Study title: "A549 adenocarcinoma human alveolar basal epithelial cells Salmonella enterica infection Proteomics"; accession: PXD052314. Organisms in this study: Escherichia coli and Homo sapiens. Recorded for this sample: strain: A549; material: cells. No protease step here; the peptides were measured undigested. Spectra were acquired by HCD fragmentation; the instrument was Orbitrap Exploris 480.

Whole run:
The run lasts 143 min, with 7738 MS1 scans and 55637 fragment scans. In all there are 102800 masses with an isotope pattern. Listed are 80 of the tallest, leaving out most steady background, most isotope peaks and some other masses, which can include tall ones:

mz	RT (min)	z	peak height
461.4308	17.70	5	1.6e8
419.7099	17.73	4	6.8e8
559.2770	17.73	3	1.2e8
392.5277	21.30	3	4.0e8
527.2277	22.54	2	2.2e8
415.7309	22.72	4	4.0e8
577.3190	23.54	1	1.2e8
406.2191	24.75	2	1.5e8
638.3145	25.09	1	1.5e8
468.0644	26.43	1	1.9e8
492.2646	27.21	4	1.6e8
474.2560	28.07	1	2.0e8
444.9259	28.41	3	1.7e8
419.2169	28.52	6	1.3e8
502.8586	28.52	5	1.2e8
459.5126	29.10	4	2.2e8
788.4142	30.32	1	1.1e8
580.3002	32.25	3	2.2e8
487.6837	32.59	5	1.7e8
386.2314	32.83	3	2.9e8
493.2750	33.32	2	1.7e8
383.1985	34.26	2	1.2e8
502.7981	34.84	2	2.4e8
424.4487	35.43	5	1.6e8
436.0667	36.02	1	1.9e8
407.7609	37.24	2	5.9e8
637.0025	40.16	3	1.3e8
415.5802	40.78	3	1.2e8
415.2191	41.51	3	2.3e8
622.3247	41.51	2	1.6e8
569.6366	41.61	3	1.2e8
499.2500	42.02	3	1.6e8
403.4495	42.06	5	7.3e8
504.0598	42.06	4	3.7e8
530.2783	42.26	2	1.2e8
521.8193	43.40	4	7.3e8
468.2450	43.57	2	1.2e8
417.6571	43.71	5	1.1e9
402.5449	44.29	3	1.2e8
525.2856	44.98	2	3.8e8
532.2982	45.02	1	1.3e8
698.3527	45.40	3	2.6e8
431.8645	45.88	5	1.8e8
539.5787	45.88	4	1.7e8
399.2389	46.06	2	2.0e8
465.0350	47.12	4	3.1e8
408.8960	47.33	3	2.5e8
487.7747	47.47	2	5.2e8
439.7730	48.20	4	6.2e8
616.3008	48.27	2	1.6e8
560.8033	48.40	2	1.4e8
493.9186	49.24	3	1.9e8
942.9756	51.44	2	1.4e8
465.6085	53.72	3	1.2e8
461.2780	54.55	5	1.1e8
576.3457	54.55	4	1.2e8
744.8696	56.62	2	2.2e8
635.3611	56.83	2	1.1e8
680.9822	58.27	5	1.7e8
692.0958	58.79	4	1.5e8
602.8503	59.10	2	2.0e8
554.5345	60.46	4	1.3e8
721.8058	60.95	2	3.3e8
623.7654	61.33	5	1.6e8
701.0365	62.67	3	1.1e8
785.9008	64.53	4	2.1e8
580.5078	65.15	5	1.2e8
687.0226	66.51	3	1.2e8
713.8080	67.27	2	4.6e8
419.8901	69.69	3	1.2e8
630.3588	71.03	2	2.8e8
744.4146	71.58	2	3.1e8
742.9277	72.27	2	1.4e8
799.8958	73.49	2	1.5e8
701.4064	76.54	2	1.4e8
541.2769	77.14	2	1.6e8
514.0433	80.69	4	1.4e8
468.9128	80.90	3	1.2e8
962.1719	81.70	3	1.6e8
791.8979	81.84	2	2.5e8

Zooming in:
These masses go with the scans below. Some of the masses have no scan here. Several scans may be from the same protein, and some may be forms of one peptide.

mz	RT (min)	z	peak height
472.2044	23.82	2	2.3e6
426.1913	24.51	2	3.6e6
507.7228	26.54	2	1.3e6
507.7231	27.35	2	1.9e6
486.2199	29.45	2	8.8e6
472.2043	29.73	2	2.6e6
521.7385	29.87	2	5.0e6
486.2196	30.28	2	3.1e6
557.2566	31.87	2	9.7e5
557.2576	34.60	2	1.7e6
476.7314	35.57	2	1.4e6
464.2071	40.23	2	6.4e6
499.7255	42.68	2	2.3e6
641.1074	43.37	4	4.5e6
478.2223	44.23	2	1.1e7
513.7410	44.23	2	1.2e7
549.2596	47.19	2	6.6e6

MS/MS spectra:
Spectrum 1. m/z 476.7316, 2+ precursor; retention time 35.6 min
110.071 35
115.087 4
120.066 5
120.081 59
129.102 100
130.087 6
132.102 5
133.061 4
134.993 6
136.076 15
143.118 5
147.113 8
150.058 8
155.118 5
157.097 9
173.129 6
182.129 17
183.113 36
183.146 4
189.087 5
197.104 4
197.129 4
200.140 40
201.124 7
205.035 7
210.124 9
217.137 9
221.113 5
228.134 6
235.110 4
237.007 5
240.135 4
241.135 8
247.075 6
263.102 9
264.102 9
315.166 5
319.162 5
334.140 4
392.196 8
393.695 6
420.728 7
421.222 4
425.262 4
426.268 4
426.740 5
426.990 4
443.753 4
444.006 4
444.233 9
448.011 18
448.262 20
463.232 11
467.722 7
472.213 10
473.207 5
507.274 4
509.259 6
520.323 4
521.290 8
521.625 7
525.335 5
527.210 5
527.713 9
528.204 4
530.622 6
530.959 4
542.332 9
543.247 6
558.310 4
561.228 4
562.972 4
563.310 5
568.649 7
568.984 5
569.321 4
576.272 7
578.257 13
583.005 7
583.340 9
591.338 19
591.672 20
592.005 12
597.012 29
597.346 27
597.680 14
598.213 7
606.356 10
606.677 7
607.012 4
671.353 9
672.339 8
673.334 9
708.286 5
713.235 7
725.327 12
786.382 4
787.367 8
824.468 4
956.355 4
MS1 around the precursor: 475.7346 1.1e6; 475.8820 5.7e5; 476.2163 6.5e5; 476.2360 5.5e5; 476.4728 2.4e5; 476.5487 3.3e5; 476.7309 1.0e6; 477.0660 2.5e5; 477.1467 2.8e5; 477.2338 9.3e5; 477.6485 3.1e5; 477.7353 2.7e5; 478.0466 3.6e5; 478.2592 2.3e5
Best match: QVFDAKNM - 0.99
Fragment assignments: 120.081 = immonium F, 200.140 = a2, 578.257 = y5, 725.327 = y6, 463.232 = y4, 472.213 = b4-H2O, 264.102 = y2, 210.124 = b2-H2O, 671.353 = b6-H2O, 392.196 = y3, 672.339 = b6-NH3, 150.058 = y1, 467.722 = parent-H2O++, 228.134 = b2, 247.075 = y2-NH3, 543.247 = b5-H2O, 393.695 = b7-NH3++, 473.207 = b4-NH3, 315.166 = internal DAK, 786.382 = b7-NH3, 561.228 = y5-NH3, 334.140 = internal FDA

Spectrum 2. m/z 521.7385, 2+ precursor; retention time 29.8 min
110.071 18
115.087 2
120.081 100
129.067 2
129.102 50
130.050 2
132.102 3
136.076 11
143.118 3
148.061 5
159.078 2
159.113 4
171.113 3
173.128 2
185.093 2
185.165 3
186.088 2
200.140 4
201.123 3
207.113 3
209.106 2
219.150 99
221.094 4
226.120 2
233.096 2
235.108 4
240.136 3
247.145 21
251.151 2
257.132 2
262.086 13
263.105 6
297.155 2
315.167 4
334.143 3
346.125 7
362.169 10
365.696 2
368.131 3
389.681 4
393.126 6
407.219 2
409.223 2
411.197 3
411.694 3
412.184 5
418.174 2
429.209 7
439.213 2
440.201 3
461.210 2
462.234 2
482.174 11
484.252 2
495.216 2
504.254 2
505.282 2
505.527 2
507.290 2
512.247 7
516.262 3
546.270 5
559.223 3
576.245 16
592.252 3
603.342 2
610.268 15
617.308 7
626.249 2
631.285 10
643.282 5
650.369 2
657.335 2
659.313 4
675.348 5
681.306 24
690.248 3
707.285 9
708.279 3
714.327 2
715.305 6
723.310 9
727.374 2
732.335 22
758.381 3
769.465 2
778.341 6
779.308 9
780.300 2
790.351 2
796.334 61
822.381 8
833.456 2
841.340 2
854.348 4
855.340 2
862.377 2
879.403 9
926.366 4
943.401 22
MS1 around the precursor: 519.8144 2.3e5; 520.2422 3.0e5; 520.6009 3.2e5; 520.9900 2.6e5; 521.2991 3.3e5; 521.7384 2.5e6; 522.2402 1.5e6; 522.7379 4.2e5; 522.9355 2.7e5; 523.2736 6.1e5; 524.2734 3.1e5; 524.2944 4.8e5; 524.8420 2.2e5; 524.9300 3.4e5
Best match: VFDAKNM[Oxidation]MA - 0.99
Fragment assignments: 120.081 = immonium F, 219.150 = a2, 796.334 = y7, 681.306 = y6, 732.335 = y7-CH4SO, 943.401 = y8, 247.145 = b2, 610.268 = y5, 262.086 = internal NM[Oxidation], 482.174 = y4, 362.169 = b3, 879.403 = y8-CH4SO, 779.308 = y7-NH3, 822.381 = b7, 429.209 = internal DAKN, 617.308 = y6-CH4SO, 393.126 = internal NM[Oxidation]M, 263.105 = internal FD, 675.348 = b6, 546.270 = y5-CH4SO, 200.140 = internal AK, 221.094 = y2, 315.167 = internal DAK, 235.108 = internal FD-CO, 368.131 = y3, 334.143 = internal FDA, 411.694 = b7++, 758.381 = b7-CH4SO, 462.234 = internal FDAK, 418.174 = y4-CH4SO, 657.335 = b6-H2O

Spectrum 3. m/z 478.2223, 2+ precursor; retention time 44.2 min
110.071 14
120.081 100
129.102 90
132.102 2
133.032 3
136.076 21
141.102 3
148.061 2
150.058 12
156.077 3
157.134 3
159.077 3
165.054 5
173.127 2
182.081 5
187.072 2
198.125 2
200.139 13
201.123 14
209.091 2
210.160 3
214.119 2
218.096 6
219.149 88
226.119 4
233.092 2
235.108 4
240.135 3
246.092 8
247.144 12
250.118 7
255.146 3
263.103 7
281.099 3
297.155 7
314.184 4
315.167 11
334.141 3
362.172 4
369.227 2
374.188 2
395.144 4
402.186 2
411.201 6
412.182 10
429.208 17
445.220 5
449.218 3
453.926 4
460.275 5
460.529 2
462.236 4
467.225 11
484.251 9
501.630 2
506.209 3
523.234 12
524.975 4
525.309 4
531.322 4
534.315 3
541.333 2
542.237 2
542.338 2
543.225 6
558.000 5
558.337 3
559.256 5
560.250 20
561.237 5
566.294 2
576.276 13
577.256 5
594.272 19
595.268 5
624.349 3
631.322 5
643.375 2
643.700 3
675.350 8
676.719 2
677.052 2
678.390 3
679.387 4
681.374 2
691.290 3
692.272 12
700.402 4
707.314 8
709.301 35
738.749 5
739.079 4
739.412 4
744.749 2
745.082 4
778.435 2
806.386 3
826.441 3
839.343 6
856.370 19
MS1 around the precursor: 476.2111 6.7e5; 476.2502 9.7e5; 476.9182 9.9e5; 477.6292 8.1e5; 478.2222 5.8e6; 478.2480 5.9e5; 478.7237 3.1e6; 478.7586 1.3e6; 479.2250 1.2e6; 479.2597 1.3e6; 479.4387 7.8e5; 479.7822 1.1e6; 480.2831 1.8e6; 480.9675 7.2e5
Compared with scan 2, the neutral mass is about 87.03 Da lighter. The peaks in common include scan 2's b2, b3 and b6. Moved by the same mass: scan 2's y3 to 281.099 (y2 here), y4 to 395.144 (y3 here), y5 to 523.234 (y4 here), y6 to 594.272 (y5 here), y7 to 709.301 (y6 here).
Best match: VFDAKNMM - 0.99
Fragment assignments: 120.081 = immonium F, 219.149 = a2, 709.301 = y6, 594.272 = y5, 856.370 = y7, 429.208 = internal DAKN, 200.139 = internal AK, 523.234 = y4, 692.272 = y6-NH3, 247.144 = b2, 150.058 = y1, 315.167 = internal DAK, 246.092 = internal NM, 675.350 = b6, 263.103 = internal FD, 839.343 = y7-NH3, 218.096 = internal NM-CO, 445.220 = internal AKNM, 577.256 = y5-NH3, 395.144 = y3, 235.108 = internal FD-CO, 314.184 = internal AKN, 362.172 = b3, 462.236 = internal FDAK, 334.141 = internal FDA, 281.099 = y2, 806.386 = b7, 506.209 = y4-NH3, 691.290 = y6-H2O, 159.077 = internal DA-CO, 187.072 = internal DA, 374.188 = internal KNM

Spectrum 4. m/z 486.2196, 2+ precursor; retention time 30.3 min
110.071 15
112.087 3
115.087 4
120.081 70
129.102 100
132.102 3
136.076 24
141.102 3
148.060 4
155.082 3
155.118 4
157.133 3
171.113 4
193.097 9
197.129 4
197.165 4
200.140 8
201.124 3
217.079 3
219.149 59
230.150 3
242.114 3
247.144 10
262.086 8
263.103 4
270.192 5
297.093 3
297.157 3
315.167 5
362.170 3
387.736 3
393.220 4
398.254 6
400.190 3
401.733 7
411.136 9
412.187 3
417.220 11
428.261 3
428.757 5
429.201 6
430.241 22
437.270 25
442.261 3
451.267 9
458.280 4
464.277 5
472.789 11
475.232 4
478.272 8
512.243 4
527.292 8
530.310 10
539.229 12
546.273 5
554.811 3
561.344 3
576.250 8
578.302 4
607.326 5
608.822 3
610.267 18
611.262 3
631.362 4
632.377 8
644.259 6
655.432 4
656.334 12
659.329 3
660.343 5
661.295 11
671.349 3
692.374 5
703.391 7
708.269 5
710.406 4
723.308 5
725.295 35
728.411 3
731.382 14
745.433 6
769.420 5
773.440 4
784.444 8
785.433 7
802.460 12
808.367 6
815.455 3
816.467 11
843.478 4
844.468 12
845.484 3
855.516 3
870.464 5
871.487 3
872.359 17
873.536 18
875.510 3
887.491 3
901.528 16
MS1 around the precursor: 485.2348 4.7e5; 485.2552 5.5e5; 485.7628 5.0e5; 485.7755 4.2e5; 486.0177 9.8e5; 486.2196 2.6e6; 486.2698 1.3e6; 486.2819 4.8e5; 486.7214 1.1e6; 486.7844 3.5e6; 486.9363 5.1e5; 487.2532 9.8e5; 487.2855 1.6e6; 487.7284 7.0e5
Relative to scan 3, this peptide measures about 15.99 Da heavier. The peaks in common include that scan's b2 and b3. Moved by the same mass: that scan's y2 to 297.093, y3 to 411.136, y4 to 539.229, y5 to 610.267, y6 to 725.295.
Best match: VFDAKNM[Oxidation]M - 0.90; alternatively VFDAKNMM[Oxidation] - 0.10
The site of the modification is ambiguous.
Fragment assignments (top candidate): 120.081 = immonium F, 219.149 = a2, 725.295 = y6, 610.267 = y5, 872.359 = y7, 539.229 = y4, 661.295 = y6-CH4SO, 247.144 = b2, 411.136 = y3, 808.367 = y7-CH4SO, 708.269 = y6-NH3, 546.273 = y5-CH4SO, 315.167 = internal DAK, 475.232 = y4-CH4SO, 297.093 = y2, 362.170 = b3

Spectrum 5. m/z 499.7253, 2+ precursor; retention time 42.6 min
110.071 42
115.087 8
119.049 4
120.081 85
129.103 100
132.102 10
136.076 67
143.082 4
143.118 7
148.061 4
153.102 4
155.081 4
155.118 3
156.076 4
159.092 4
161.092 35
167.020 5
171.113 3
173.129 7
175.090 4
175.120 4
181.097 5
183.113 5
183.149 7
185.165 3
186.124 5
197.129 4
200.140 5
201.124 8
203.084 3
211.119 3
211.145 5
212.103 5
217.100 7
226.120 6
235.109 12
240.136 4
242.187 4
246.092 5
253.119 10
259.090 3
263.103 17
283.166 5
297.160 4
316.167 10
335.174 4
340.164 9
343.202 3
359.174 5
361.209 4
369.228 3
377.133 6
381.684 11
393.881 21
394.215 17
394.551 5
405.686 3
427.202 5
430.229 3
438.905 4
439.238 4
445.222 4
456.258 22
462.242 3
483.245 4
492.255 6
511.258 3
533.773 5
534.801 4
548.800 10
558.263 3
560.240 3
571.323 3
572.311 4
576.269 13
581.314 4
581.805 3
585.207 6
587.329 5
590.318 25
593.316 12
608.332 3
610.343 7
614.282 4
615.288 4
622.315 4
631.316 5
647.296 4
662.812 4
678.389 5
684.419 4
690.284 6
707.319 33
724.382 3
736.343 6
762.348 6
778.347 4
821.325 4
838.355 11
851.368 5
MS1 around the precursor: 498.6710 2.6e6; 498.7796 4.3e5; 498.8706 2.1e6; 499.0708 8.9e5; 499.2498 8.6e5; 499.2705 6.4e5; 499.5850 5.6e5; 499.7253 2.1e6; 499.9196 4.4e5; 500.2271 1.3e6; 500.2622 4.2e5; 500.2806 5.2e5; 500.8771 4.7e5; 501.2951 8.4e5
Best match: FDAKNMMAA - 0.99
Fragment assignments: 120.081 = immonium F, 161.092 = y2, 707.319 = b6, 263.103 = b2, 576.269 = b5, 235.109 = a2, 838.355 = b7, 736.343 = y7, 377.133 = internal NMM, 690.284 = b6-NH3, 851.368 = y8, 445.222 = internal AKNM, 143.082 = y2-H2O, 821.325 = b7-NH3, 462.242 = b4, 558.263 = b5-H2O

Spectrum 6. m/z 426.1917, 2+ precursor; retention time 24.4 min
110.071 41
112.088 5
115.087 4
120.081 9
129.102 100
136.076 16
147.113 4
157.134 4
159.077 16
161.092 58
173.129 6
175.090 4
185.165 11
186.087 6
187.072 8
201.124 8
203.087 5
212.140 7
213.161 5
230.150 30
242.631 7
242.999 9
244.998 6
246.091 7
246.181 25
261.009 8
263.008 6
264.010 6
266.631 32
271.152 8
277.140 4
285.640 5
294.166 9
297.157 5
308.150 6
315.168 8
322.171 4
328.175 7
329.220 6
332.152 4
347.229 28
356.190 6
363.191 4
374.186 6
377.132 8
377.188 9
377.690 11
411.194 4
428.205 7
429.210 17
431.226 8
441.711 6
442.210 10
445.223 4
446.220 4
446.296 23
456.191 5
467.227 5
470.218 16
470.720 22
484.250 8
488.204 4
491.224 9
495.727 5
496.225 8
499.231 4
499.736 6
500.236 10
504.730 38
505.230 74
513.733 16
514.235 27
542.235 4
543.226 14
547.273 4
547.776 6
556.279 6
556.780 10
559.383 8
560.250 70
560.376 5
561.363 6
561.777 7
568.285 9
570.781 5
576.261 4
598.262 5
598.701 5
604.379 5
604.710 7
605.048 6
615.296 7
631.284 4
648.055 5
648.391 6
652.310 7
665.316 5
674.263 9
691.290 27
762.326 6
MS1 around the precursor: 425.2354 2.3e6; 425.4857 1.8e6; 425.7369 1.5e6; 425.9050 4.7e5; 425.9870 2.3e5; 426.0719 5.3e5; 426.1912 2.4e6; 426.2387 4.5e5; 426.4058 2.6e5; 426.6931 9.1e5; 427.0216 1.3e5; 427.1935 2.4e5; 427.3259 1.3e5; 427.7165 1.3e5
Relative to scan 5, this peptide measures about 147.07 Da lighter. Recurring here: scan 5's y2. Shifted by that mass: that scan's b4 to 315.168 (b3 here), b5 to 429.210 (b4 here), b6 to 560.250 (b5 here), b7 to 691.290 (b6 here).
Best match: DAKNMMAA - 0.98
Fragment assignments: 505.230 = internal KNMM, 560.250 = b5, 161.092 = y2, 691.290 = b6, 429.210 = b4, 159.077 = a2, 543.226 = b5-NH3, 674.263 = b6-NH3, 377.132 = internal NMM, 315.168 = b3, 187.072 = b2, 762.326 = b7, 374.186 = internal KNM, 297.157 = b3-H2O, 665.316 = y6, 445.223 = internal AKNM, 411.194 = b4-H2O, 542.235 = b5-H2O
Further peaks fit a co-eluting peptide: HRHHGQEGSILVTKV [z=4] - 246.181 = y2, 294.166 = b2, 347.229 = y3, 431.226 = b3, 446.296 = y4, 559.383 = y5, 568.285 = b4

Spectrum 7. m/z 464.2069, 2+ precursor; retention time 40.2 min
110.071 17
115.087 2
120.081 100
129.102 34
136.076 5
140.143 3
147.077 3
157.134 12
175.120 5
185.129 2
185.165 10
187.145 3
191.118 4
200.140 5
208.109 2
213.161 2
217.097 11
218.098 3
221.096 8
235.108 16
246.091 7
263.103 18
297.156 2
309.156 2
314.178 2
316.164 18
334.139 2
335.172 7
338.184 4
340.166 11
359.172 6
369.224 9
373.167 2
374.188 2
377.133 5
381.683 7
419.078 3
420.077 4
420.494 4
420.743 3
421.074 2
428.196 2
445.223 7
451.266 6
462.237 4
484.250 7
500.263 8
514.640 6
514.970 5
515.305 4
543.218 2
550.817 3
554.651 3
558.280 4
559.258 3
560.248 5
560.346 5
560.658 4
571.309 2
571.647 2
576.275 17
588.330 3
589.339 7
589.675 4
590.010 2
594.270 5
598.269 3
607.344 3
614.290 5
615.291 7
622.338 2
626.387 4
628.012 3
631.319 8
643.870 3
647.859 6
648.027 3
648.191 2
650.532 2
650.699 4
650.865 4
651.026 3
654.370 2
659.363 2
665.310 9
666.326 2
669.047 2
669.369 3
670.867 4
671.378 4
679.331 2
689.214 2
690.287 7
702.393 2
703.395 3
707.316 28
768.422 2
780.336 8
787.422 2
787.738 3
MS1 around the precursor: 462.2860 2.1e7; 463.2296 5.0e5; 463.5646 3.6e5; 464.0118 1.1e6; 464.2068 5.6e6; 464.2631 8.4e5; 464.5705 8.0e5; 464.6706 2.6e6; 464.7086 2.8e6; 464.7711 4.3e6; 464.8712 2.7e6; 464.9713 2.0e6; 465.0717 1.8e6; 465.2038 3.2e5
Relative to scan 5, the neutral mass is about 71.04 Da lighter. Shared peaks include scan 5's b2, b4, b5 and b6. Moved by the same mass: scan 5's y7 to 665.310 (y6 here), y8 to 780.336 (y7 here).
Best match: FDAKNMMA - 0.99
Fragment assignments: 120.081 = immonium F, 707.316 = b6, 263.103 = b2, 576.275 = b5, 235.108 = a2, 665.310 = y6, 221.096 = y2, 780.336 = y7, 690.287 = b6-NH3, 445.223 = internal AKNM, 377.133 = internal NMM, 594.270 = y5, 462.237 = b4, 559.258 = b5-NH3, 334.139 = b3, 374.188 = internal KNM

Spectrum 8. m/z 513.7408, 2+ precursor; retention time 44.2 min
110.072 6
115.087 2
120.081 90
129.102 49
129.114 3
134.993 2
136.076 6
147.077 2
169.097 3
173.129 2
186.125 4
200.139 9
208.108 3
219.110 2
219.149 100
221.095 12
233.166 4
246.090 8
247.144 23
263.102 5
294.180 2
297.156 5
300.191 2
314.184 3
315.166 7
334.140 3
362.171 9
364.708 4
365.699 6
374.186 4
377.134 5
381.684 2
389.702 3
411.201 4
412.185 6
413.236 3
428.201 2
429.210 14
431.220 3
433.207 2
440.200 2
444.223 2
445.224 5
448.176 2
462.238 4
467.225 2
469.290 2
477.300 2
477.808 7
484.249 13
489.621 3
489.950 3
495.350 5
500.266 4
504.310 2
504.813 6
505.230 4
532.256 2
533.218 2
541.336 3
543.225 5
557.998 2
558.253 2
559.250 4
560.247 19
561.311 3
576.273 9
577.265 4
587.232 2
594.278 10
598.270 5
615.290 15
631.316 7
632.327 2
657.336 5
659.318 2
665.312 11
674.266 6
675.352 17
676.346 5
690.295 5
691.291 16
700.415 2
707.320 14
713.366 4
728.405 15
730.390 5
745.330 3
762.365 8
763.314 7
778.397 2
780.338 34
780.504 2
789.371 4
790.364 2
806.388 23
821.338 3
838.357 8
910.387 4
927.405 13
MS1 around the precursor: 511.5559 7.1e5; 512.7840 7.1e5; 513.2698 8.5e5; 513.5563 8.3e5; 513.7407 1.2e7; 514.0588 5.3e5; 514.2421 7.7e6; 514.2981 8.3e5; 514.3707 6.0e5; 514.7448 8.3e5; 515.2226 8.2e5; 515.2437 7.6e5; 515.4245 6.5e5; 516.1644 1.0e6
Against scan 2, this peptide measures about 16.00 Da lighter. The peaks in common include scan 2's b2, b3, b6 and y2. Moved by the same mass: that scan's b7 to 806.388, y5 to 594.278, y6 to 665.312, y7 to 780.338, y8 to 927.405.
Best match: VFDAKNMMA - 0.99
Fragment assignments: 219.149 = a2, 120.081 = immonium F, 780.338 = y7, 806.388 = b7, 247.144 = b2, 675.352 = b6, 429.210 = internal DAKN, 927.405 = y8, 221.095 = y2, 665.312 = y6, 594.278 = y5, 362.171 = b3, 200.139 = internal AK, 246.090 = internal NM, 315.166 = internal DAK, 763.314 = y7-NH3, 657.336 = b6-H2O, 377.134 = internal NMM, 263.102 = internal FD, 445.224 = internal AKNM, 789.371 = b7-NH3, 505.230 = parent-NH3++, 462.238 = internal FDAK, 374.186 = internal KNM, 910.387 = y8-NH3, 314.184 = internal AKN, 334.140 = internal FDA, 561.311 = b5, 433.207 = b4, 778.397 = a7

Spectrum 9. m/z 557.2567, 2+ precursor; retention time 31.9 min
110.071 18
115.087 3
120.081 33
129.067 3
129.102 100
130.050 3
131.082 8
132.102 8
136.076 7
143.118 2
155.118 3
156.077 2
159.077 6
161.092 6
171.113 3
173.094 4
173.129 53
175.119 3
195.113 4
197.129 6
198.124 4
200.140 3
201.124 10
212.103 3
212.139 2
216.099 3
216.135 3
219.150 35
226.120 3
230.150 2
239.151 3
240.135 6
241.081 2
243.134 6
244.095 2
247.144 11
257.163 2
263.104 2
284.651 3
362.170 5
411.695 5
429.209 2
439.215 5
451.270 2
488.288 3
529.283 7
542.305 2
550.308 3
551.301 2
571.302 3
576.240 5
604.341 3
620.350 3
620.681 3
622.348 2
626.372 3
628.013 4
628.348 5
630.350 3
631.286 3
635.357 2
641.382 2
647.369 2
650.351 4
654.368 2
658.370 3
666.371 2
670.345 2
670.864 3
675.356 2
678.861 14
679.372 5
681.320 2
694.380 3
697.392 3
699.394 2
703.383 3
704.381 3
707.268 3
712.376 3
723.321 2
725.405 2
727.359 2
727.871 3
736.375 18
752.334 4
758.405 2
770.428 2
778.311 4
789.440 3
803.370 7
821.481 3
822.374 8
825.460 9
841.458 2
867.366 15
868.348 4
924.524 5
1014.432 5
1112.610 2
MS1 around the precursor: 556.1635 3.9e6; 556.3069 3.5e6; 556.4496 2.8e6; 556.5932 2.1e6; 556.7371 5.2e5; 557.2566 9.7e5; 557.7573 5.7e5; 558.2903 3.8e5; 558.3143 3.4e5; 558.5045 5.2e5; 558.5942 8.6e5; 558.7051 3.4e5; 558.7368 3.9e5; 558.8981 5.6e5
Relative to scan 2, this peptide measures about 71.04 Da heavier. Recurring here: scan 2's b2, b3, b6, b7 and b7++. Shifted by that mass: scan 2's y6 to 752.334 (y7 here), y7 to 867.366 (y8 here), y8 to 1014.432 (y9 here).
Best match: VFDAKNM[Oxidation]MAA - 0.99
Fragment assignments: 219.150 = a2, 120.081 = immonium F, 867.366 = y8, 247.144 = b2, 822.374 = b7, 803.370 = y8-CH4SO, 161.092 = y2, 411.695 = b7++, 1014.432 = y9, 362.170 = b3, 752.334 = y7, 675.356 = b6, 429.209 = internal DAKN

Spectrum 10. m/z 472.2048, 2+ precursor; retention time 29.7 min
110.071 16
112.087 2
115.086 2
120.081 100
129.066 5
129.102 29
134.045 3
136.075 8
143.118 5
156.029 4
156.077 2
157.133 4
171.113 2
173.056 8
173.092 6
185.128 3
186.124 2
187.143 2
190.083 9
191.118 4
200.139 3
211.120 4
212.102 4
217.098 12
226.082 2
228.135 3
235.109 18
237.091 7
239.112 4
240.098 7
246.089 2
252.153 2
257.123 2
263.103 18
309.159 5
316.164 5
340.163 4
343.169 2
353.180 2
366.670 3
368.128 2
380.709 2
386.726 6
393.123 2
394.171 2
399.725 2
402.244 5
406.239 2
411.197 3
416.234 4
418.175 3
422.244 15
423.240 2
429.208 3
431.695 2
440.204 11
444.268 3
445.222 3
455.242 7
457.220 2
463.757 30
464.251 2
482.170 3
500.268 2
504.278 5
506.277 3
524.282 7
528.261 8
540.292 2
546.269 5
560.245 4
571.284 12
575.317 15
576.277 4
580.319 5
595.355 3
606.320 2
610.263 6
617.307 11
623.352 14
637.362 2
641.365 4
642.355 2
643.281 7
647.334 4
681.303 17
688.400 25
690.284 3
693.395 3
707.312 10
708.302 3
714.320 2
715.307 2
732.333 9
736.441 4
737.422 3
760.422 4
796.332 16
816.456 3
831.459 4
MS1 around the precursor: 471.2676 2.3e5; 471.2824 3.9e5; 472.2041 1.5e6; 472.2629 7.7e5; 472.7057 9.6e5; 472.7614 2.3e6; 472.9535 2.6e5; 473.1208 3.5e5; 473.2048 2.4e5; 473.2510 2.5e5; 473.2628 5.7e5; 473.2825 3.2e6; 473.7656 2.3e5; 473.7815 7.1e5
Relative to scan 7, the neutral mass is about 16.00 Da heavier. Shared peaks include scan 7's b2, b5 and b6. Shifted by that mass: scan 7's y2 to 237.091, y5 to 610.263, y6 to 681.303, y7 to 796.332.
Best match: FDAKNMM[Oxidation]A - 0.99
Fragment assignments: 120.081 = immonium F, 263.103 = b2, 235.109 = a2, 681.303 = y6, 796.332 = y7, 617.307 = y6-CH4SO, 440.204 = parent-CH4SO++, 707.312 = b6, 732.333 = y7-CH4SO, 237.091 = y2, 173.092 = y2-CH4SO, 610.263 = y5, 546.269 = y5-CH4SO, 576.277 = b5, 429.208 = internal DAKN, 418.175 = y4-CH4SO, 482.170 = y4, 445.222 = internal AKNM, 690.284 = b6-NH3, 368.128 = y3, 393.123 = internal NMM[Oxidation]

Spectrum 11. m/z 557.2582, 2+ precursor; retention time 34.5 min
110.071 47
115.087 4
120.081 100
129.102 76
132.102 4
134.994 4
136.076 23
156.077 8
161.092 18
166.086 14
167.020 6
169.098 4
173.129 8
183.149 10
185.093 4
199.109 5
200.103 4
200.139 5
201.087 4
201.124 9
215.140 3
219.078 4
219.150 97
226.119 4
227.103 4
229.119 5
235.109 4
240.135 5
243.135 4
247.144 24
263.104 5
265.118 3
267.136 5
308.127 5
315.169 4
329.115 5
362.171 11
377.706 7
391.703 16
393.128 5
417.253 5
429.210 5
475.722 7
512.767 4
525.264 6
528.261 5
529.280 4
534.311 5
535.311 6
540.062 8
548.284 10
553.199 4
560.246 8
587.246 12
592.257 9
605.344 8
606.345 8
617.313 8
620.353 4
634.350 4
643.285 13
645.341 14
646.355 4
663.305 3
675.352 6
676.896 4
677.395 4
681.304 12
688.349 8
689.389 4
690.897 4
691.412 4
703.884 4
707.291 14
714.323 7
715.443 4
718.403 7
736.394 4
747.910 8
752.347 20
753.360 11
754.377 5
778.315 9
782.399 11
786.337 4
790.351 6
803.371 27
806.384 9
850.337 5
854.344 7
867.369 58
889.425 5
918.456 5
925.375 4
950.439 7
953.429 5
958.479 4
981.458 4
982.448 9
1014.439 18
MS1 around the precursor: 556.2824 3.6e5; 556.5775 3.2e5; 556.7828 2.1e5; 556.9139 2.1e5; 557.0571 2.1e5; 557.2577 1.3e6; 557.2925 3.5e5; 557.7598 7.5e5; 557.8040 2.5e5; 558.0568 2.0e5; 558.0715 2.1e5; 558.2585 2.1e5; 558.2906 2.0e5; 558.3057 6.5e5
The same precursor as scan 9, but 3 min later. A modification may sit on another residue here, which would move the fragments between the two sites. Recurring here: scan 9's b2, b3, b6, y2, y7, y8 and y9.
Best match: VFDAKNMM[Oxidation]AA - 0.98
Fragment assignments: 120.081 = immonium F, 219.150 = a2, 867.369 = y8, 803.371 = y8-CH4SO, 247.144 = b2, 752.347 = y7, 1014.439 = y9, 161.092 = y2, 681.304 = y6, 362.171 = b3, 806.384 = b7, 688.349 = y7-CH4SO, 950.439 = y9-CH4SO, 675.352 = b6, 429.210 = internal DAKN, 308.127 = y3, 393.128 = internal NMM[Oxidation], 953.429 = b8, 889.425 = b8-CH4SO, 850.337 = y8-NH3, 315.169 = internal DAK

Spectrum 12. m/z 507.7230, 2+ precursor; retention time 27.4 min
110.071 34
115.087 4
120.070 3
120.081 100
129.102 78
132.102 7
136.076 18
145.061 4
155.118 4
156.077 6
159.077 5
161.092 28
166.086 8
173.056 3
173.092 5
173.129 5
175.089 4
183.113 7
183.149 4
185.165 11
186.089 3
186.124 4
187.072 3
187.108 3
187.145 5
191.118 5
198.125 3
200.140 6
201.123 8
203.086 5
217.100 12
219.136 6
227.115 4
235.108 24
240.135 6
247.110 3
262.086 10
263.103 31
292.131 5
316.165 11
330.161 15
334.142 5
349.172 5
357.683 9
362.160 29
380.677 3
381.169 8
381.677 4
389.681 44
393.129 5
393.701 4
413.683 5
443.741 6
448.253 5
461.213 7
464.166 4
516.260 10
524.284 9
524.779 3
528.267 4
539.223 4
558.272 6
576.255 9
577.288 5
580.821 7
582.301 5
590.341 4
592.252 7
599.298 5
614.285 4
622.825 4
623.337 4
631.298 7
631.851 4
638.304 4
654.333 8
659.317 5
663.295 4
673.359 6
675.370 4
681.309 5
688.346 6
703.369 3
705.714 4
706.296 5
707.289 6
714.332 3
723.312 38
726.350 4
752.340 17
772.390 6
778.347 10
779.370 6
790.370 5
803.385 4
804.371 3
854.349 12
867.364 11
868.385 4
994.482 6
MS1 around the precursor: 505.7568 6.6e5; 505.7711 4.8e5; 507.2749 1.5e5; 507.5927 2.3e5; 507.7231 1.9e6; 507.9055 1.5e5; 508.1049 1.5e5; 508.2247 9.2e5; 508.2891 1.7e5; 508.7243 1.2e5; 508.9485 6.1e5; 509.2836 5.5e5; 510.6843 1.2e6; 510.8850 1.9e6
Compared with scan 5, this peptide measures about 16.00 Da heavier. The peaks in common include scan 5's b2 and y2. Moved by the same mass: that scan's b6 to 723.312, b7 to 854.349, y7 to 752.340, y8 to 867.364.
Best match: FDAKNM[Oxidation]MAA - 0.98
Fragment assignments: 120.081 = immonium F, 723.312 = b6, 263.103 = b2, 362.160 = b6++, 161.092 = y2, 235.108 = a2, 752.340 = y7, 854.349 = b7, 867.364 = y8, 558.272 = b5-H2O, 688.346 = y7-CH4SO, 706.296 = b6-NH3, 393.129 = internal NM[Oxidation]M, 681.309 = y6, 659.317 = b6-CH4SO, 292.131 = y3, 334.142 = b3, 464.166 = internal NM[Oxidation]MA

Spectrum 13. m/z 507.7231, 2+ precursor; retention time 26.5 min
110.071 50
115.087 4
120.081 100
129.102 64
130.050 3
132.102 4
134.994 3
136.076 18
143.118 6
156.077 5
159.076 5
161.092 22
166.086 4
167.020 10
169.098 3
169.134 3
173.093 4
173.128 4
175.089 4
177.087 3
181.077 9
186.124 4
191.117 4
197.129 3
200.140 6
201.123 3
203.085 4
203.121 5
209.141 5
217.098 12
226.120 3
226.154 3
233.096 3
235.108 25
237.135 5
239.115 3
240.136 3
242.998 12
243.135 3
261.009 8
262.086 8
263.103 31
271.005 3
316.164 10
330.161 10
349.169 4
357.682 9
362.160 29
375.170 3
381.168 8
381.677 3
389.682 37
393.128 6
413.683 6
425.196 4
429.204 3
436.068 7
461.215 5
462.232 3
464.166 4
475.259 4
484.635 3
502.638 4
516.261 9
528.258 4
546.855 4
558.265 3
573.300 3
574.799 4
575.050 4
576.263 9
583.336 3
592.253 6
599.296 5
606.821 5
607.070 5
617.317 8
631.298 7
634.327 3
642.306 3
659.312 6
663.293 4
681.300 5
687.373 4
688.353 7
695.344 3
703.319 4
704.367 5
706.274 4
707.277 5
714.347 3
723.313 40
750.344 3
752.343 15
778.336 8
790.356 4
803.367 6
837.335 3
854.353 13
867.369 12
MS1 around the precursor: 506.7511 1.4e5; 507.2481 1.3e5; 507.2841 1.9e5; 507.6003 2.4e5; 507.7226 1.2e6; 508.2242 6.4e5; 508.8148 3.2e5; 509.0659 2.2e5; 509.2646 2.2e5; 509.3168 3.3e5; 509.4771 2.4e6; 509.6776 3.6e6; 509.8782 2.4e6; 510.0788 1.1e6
Same precursor as scan 12. Shared peaks include scan 12's b2, b6, b6++, b7, y2, y6, y7 and y8.
Best match: FDAKNM[Oxidation]MAA - 0.98
Fragment assignments: 120.081 = immonium F, 723.313 = b6, 263.103 = b2, 362.160 = b6++, 235.108 = a2, 161.092 = y2, 752.343 = y7, 854.353 = b7, 867.369 = y8, 659.312 = b6-CH4SO, 803.367 = y8-CH4SO, 393.128 = internal NM[Oxidation]M, 681.300 = y6, 461.215 = internal AKNM[Oxidation], 790.356 = b7-CH4SO, 464.166 = internal NM[Oxidation]MA, 558.265 = b5-H2O, 837.335 = b7-NH3, 462.232 = b4, 375.170 = y4-CH4SO

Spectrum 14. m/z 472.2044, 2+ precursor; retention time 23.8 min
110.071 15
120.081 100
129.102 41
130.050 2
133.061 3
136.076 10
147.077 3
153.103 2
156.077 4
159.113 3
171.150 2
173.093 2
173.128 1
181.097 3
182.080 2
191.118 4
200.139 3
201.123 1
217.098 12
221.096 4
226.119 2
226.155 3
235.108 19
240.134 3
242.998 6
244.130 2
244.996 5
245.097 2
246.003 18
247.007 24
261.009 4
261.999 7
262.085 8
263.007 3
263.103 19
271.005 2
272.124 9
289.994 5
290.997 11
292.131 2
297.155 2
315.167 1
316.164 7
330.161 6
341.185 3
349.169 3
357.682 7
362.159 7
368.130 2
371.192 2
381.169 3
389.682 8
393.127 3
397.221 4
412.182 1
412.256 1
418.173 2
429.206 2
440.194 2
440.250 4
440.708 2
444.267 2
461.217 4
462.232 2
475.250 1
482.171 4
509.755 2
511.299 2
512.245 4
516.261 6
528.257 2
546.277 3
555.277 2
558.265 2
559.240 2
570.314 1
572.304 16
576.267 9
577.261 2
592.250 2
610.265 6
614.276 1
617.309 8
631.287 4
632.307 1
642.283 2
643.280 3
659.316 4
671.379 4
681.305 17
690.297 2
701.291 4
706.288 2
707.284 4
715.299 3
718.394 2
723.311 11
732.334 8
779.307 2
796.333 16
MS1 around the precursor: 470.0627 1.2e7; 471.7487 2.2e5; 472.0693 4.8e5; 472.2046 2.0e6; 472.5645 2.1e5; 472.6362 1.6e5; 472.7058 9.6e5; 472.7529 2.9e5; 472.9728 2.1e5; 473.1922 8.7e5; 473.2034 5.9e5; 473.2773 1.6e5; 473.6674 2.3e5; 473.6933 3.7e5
The same precursor as scan 10, but 6 min earlier. A modification may sit on another residue here, which would move the fragments between the two sites. Shared peaks include scan 10's b2, b5, y3, y4, y5, y6 and y7.
Best match: FDAKNM[Oxidation]MA - 0.99
Fragment assignments: 120.081 = immonium F, 263.103 = b2, 235.108 = a2, 681.305 = y6, 796.333 = y7, 723.311 = b6, 576.267 = b5, 732.334 = y7-CH4SO, 617.309 = y6-CH4SO, 362.159 = b6++, 610.265 = y5, 482.171 = y4, 461.217 = internal AKNM[Oxidation], 221.096 = y2, 659.316 = b6-CH4SO, 393.127 = internal NM[Oxidation]M, 706.288 = b6-NH3, 462.232 = b4, 368.130 = y3, 429.206 = internal DAKN, 245.097 = b2-H2O, 779.307 = y7-NH3, 558.265 = b5-H2O, 559.240 = b5-NH3, 418.173 = y4-CH4SO, 315.167 = internal DAK

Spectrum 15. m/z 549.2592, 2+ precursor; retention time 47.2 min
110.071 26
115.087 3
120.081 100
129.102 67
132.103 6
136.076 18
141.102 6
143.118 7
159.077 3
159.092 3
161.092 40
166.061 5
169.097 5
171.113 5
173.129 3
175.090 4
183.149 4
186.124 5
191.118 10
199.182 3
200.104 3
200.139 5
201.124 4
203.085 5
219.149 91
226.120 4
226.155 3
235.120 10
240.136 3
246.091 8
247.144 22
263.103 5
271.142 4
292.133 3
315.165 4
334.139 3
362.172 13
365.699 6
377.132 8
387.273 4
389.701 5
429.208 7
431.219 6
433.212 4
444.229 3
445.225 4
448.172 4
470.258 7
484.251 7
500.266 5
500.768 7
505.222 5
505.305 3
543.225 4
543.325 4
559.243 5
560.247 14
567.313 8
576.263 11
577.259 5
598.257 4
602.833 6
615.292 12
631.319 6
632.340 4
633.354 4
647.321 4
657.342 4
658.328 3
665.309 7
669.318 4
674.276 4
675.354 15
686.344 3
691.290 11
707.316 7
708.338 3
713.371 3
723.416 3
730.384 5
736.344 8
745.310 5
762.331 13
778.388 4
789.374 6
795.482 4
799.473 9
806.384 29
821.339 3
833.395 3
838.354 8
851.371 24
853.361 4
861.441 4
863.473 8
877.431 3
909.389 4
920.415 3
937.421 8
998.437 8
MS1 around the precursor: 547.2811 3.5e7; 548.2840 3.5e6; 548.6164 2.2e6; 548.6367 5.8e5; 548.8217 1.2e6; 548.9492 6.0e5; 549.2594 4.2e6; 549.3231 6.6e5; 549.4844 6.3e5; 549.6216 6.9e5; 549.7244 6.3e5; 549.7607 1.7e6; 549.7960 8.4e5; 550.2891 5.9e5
Against scan 9, the neutral mass is about 16.00 Da lighter. Shared peaks include that scan's b2, b3, b6 and y2. Shifted by that mass: scan 9's b7 to 806.384, y7 to 736.344, y8 to 851.371, y9 to 998.437.
Best match: VFDAKNMMAA - 0.99
Fragment assignments: 120.081 = immonium F, 219.149 = a2, 161.092 = y2, 806.384 = b7, 851.371 = y8, 247.144 = b2, 675.354 = b6, 362.172 = b3, 377.132 = internal NMM, 246.091 = internal NM, 736.344 = y7, 937.421 = b8, 998.437 = y9, 665.309 = y6, 429.208 = internal DAKN, 789.374 = b7-NH3, 200.139 = internal AK, 263.103 = internal FD, 203.085 = internal MA, 505.222 = internal KNMM, 315.165 = internal DAK, 657.342 = b6-H2O, 433.212 = b4, 778.388 = a7, 175.090 = internal MA-CO, 445.225 = internal AKNM, 292.133 = y3, 920.415 = b8-NH3, 334.139 = internal FDA, 658.328 = b6-NH3

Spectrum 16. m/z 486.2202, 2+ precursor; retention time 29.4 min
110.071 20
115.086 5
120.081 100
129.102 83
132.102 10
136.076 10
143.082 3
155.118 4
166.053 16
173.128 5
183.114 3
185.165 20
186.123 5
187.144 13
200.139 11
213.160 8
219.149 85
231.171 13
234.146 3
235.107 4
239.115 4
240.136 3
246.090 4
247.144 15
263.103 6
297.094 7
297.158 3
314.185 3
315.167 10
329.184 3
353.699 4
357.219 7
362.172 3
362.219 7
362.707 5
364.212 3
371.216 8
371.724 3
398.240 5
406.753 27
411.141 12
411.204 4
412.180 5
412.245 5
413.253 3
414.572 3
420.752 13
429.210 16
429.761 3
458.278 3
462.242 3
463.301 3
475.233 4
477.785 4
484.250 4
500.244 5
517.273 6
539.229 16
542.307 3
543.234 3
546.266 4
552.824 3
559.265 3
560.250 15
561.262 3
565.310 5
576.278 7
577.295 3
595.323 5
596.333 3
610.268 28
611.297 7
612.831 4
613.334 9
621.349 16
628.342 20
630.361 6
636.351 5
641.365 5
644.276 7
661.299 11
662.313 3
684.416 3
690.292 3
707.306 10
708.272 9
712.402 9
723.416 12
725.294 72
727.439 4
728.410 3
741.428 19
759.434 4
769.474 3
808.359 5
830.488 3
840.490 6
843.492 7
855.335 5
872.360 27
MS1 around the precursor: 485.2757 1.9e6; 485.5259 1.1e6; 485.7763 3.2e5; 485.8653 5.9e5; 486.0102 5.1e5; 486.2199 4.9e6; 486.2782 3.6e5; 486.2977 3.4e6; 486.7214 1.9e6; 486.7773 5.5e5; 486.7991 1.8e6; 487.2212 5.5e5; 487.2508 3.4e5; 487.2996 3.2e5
Same precursor as scan 4. A modification may sit on another residue here, which would move the fragments between the two sites. The peaks in common include that scan's b2, b3, y2, y4, y5, y6 and y7.
Best match: VFDAKNMM[Oxidation] - 0.90; alternatively VFDAKNM[Oxidation]M - 0.05
The site of the modification is ambiguous.
Fragment assignments (top candidate): 120.081 = immonium F, 219.149 = a2, 725.294 = y6, 610.268 = y5, 872.360 = y7, 539.229 = y4, 429.210 = internal DAKN, 166.053 = y1, 247.144 = b2, 661.299 = y6-CH4SO, 315.167 = internal DAK, 708.272 = y6-NH3, 297.094 = y2, 855.335 = y7-NH3, 475.233 = y4-CH4SO, 546.266 = y5-CH4SO, 362.172 = b3
Further peaks fit a co-eluting peptide: KAENGKLVI [z=2] - 132.102 = y1, 200.139 = b2, 231.171 = y2, 329.184 = b3, 500.244 = b5, 628.342 = b6, 741.428 = b7, 840.490 = b8, 843.492 = y8

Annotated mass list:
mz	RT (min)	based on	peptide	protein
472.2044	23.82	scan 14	FDAKNM[Oxidation]MA	TUBB (or a close relative)
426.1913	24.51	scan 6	DAKNMMAA	TUBB (or a close relative)
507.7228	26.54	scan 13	FDAKNM[Oxidation]MAA	TUBB (or a close relative)
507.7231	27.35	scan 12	FDAKNM[Oxidation]MAA	TUBB (or a close relative)
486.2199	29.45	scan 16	VFDAKNMM[Oxidation] (site uncertain)	TUBB
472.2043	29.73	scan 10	FDAKNMM[Oxidation]A	TUBB (or a close relative)
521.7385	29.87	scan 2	VFDAKNM[Oxidation]MA	TUBB
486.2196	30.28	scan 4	VFDAKNM[Oxidation]M (site uncertain)	TUBB
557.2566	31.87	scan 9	VFDAKNM[Oxidation]MAA	TUBB
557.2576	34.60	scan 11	VFDAKNMM[Oxidation]AA	TUBB
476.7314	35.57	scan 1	QVFDAKNM	TUBB
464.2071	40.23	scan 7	FDAKNMMA	TUBB (or a close relative)
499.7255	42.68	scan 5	FDAKNMMAA	TUBB (or a close relative)
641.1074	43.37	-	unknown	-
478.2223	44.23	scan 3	VFDAKNMM	TUBB
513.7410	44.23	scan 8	VFDAKNMMA	TUBB
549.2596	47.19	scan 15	VFDAKNMMAA	TUBB

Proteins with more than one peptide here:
- Scans 1, 2, 3, 4, 5, 6, 7, 8, 9, 10, 11, 12, 13, 14, 15 and 16: 7 peptides of Tubulin beta chain (TUBB, P07437). These scans cover residues 292-302 of its 444 residues. 3 of the peptides could also come from a close relative.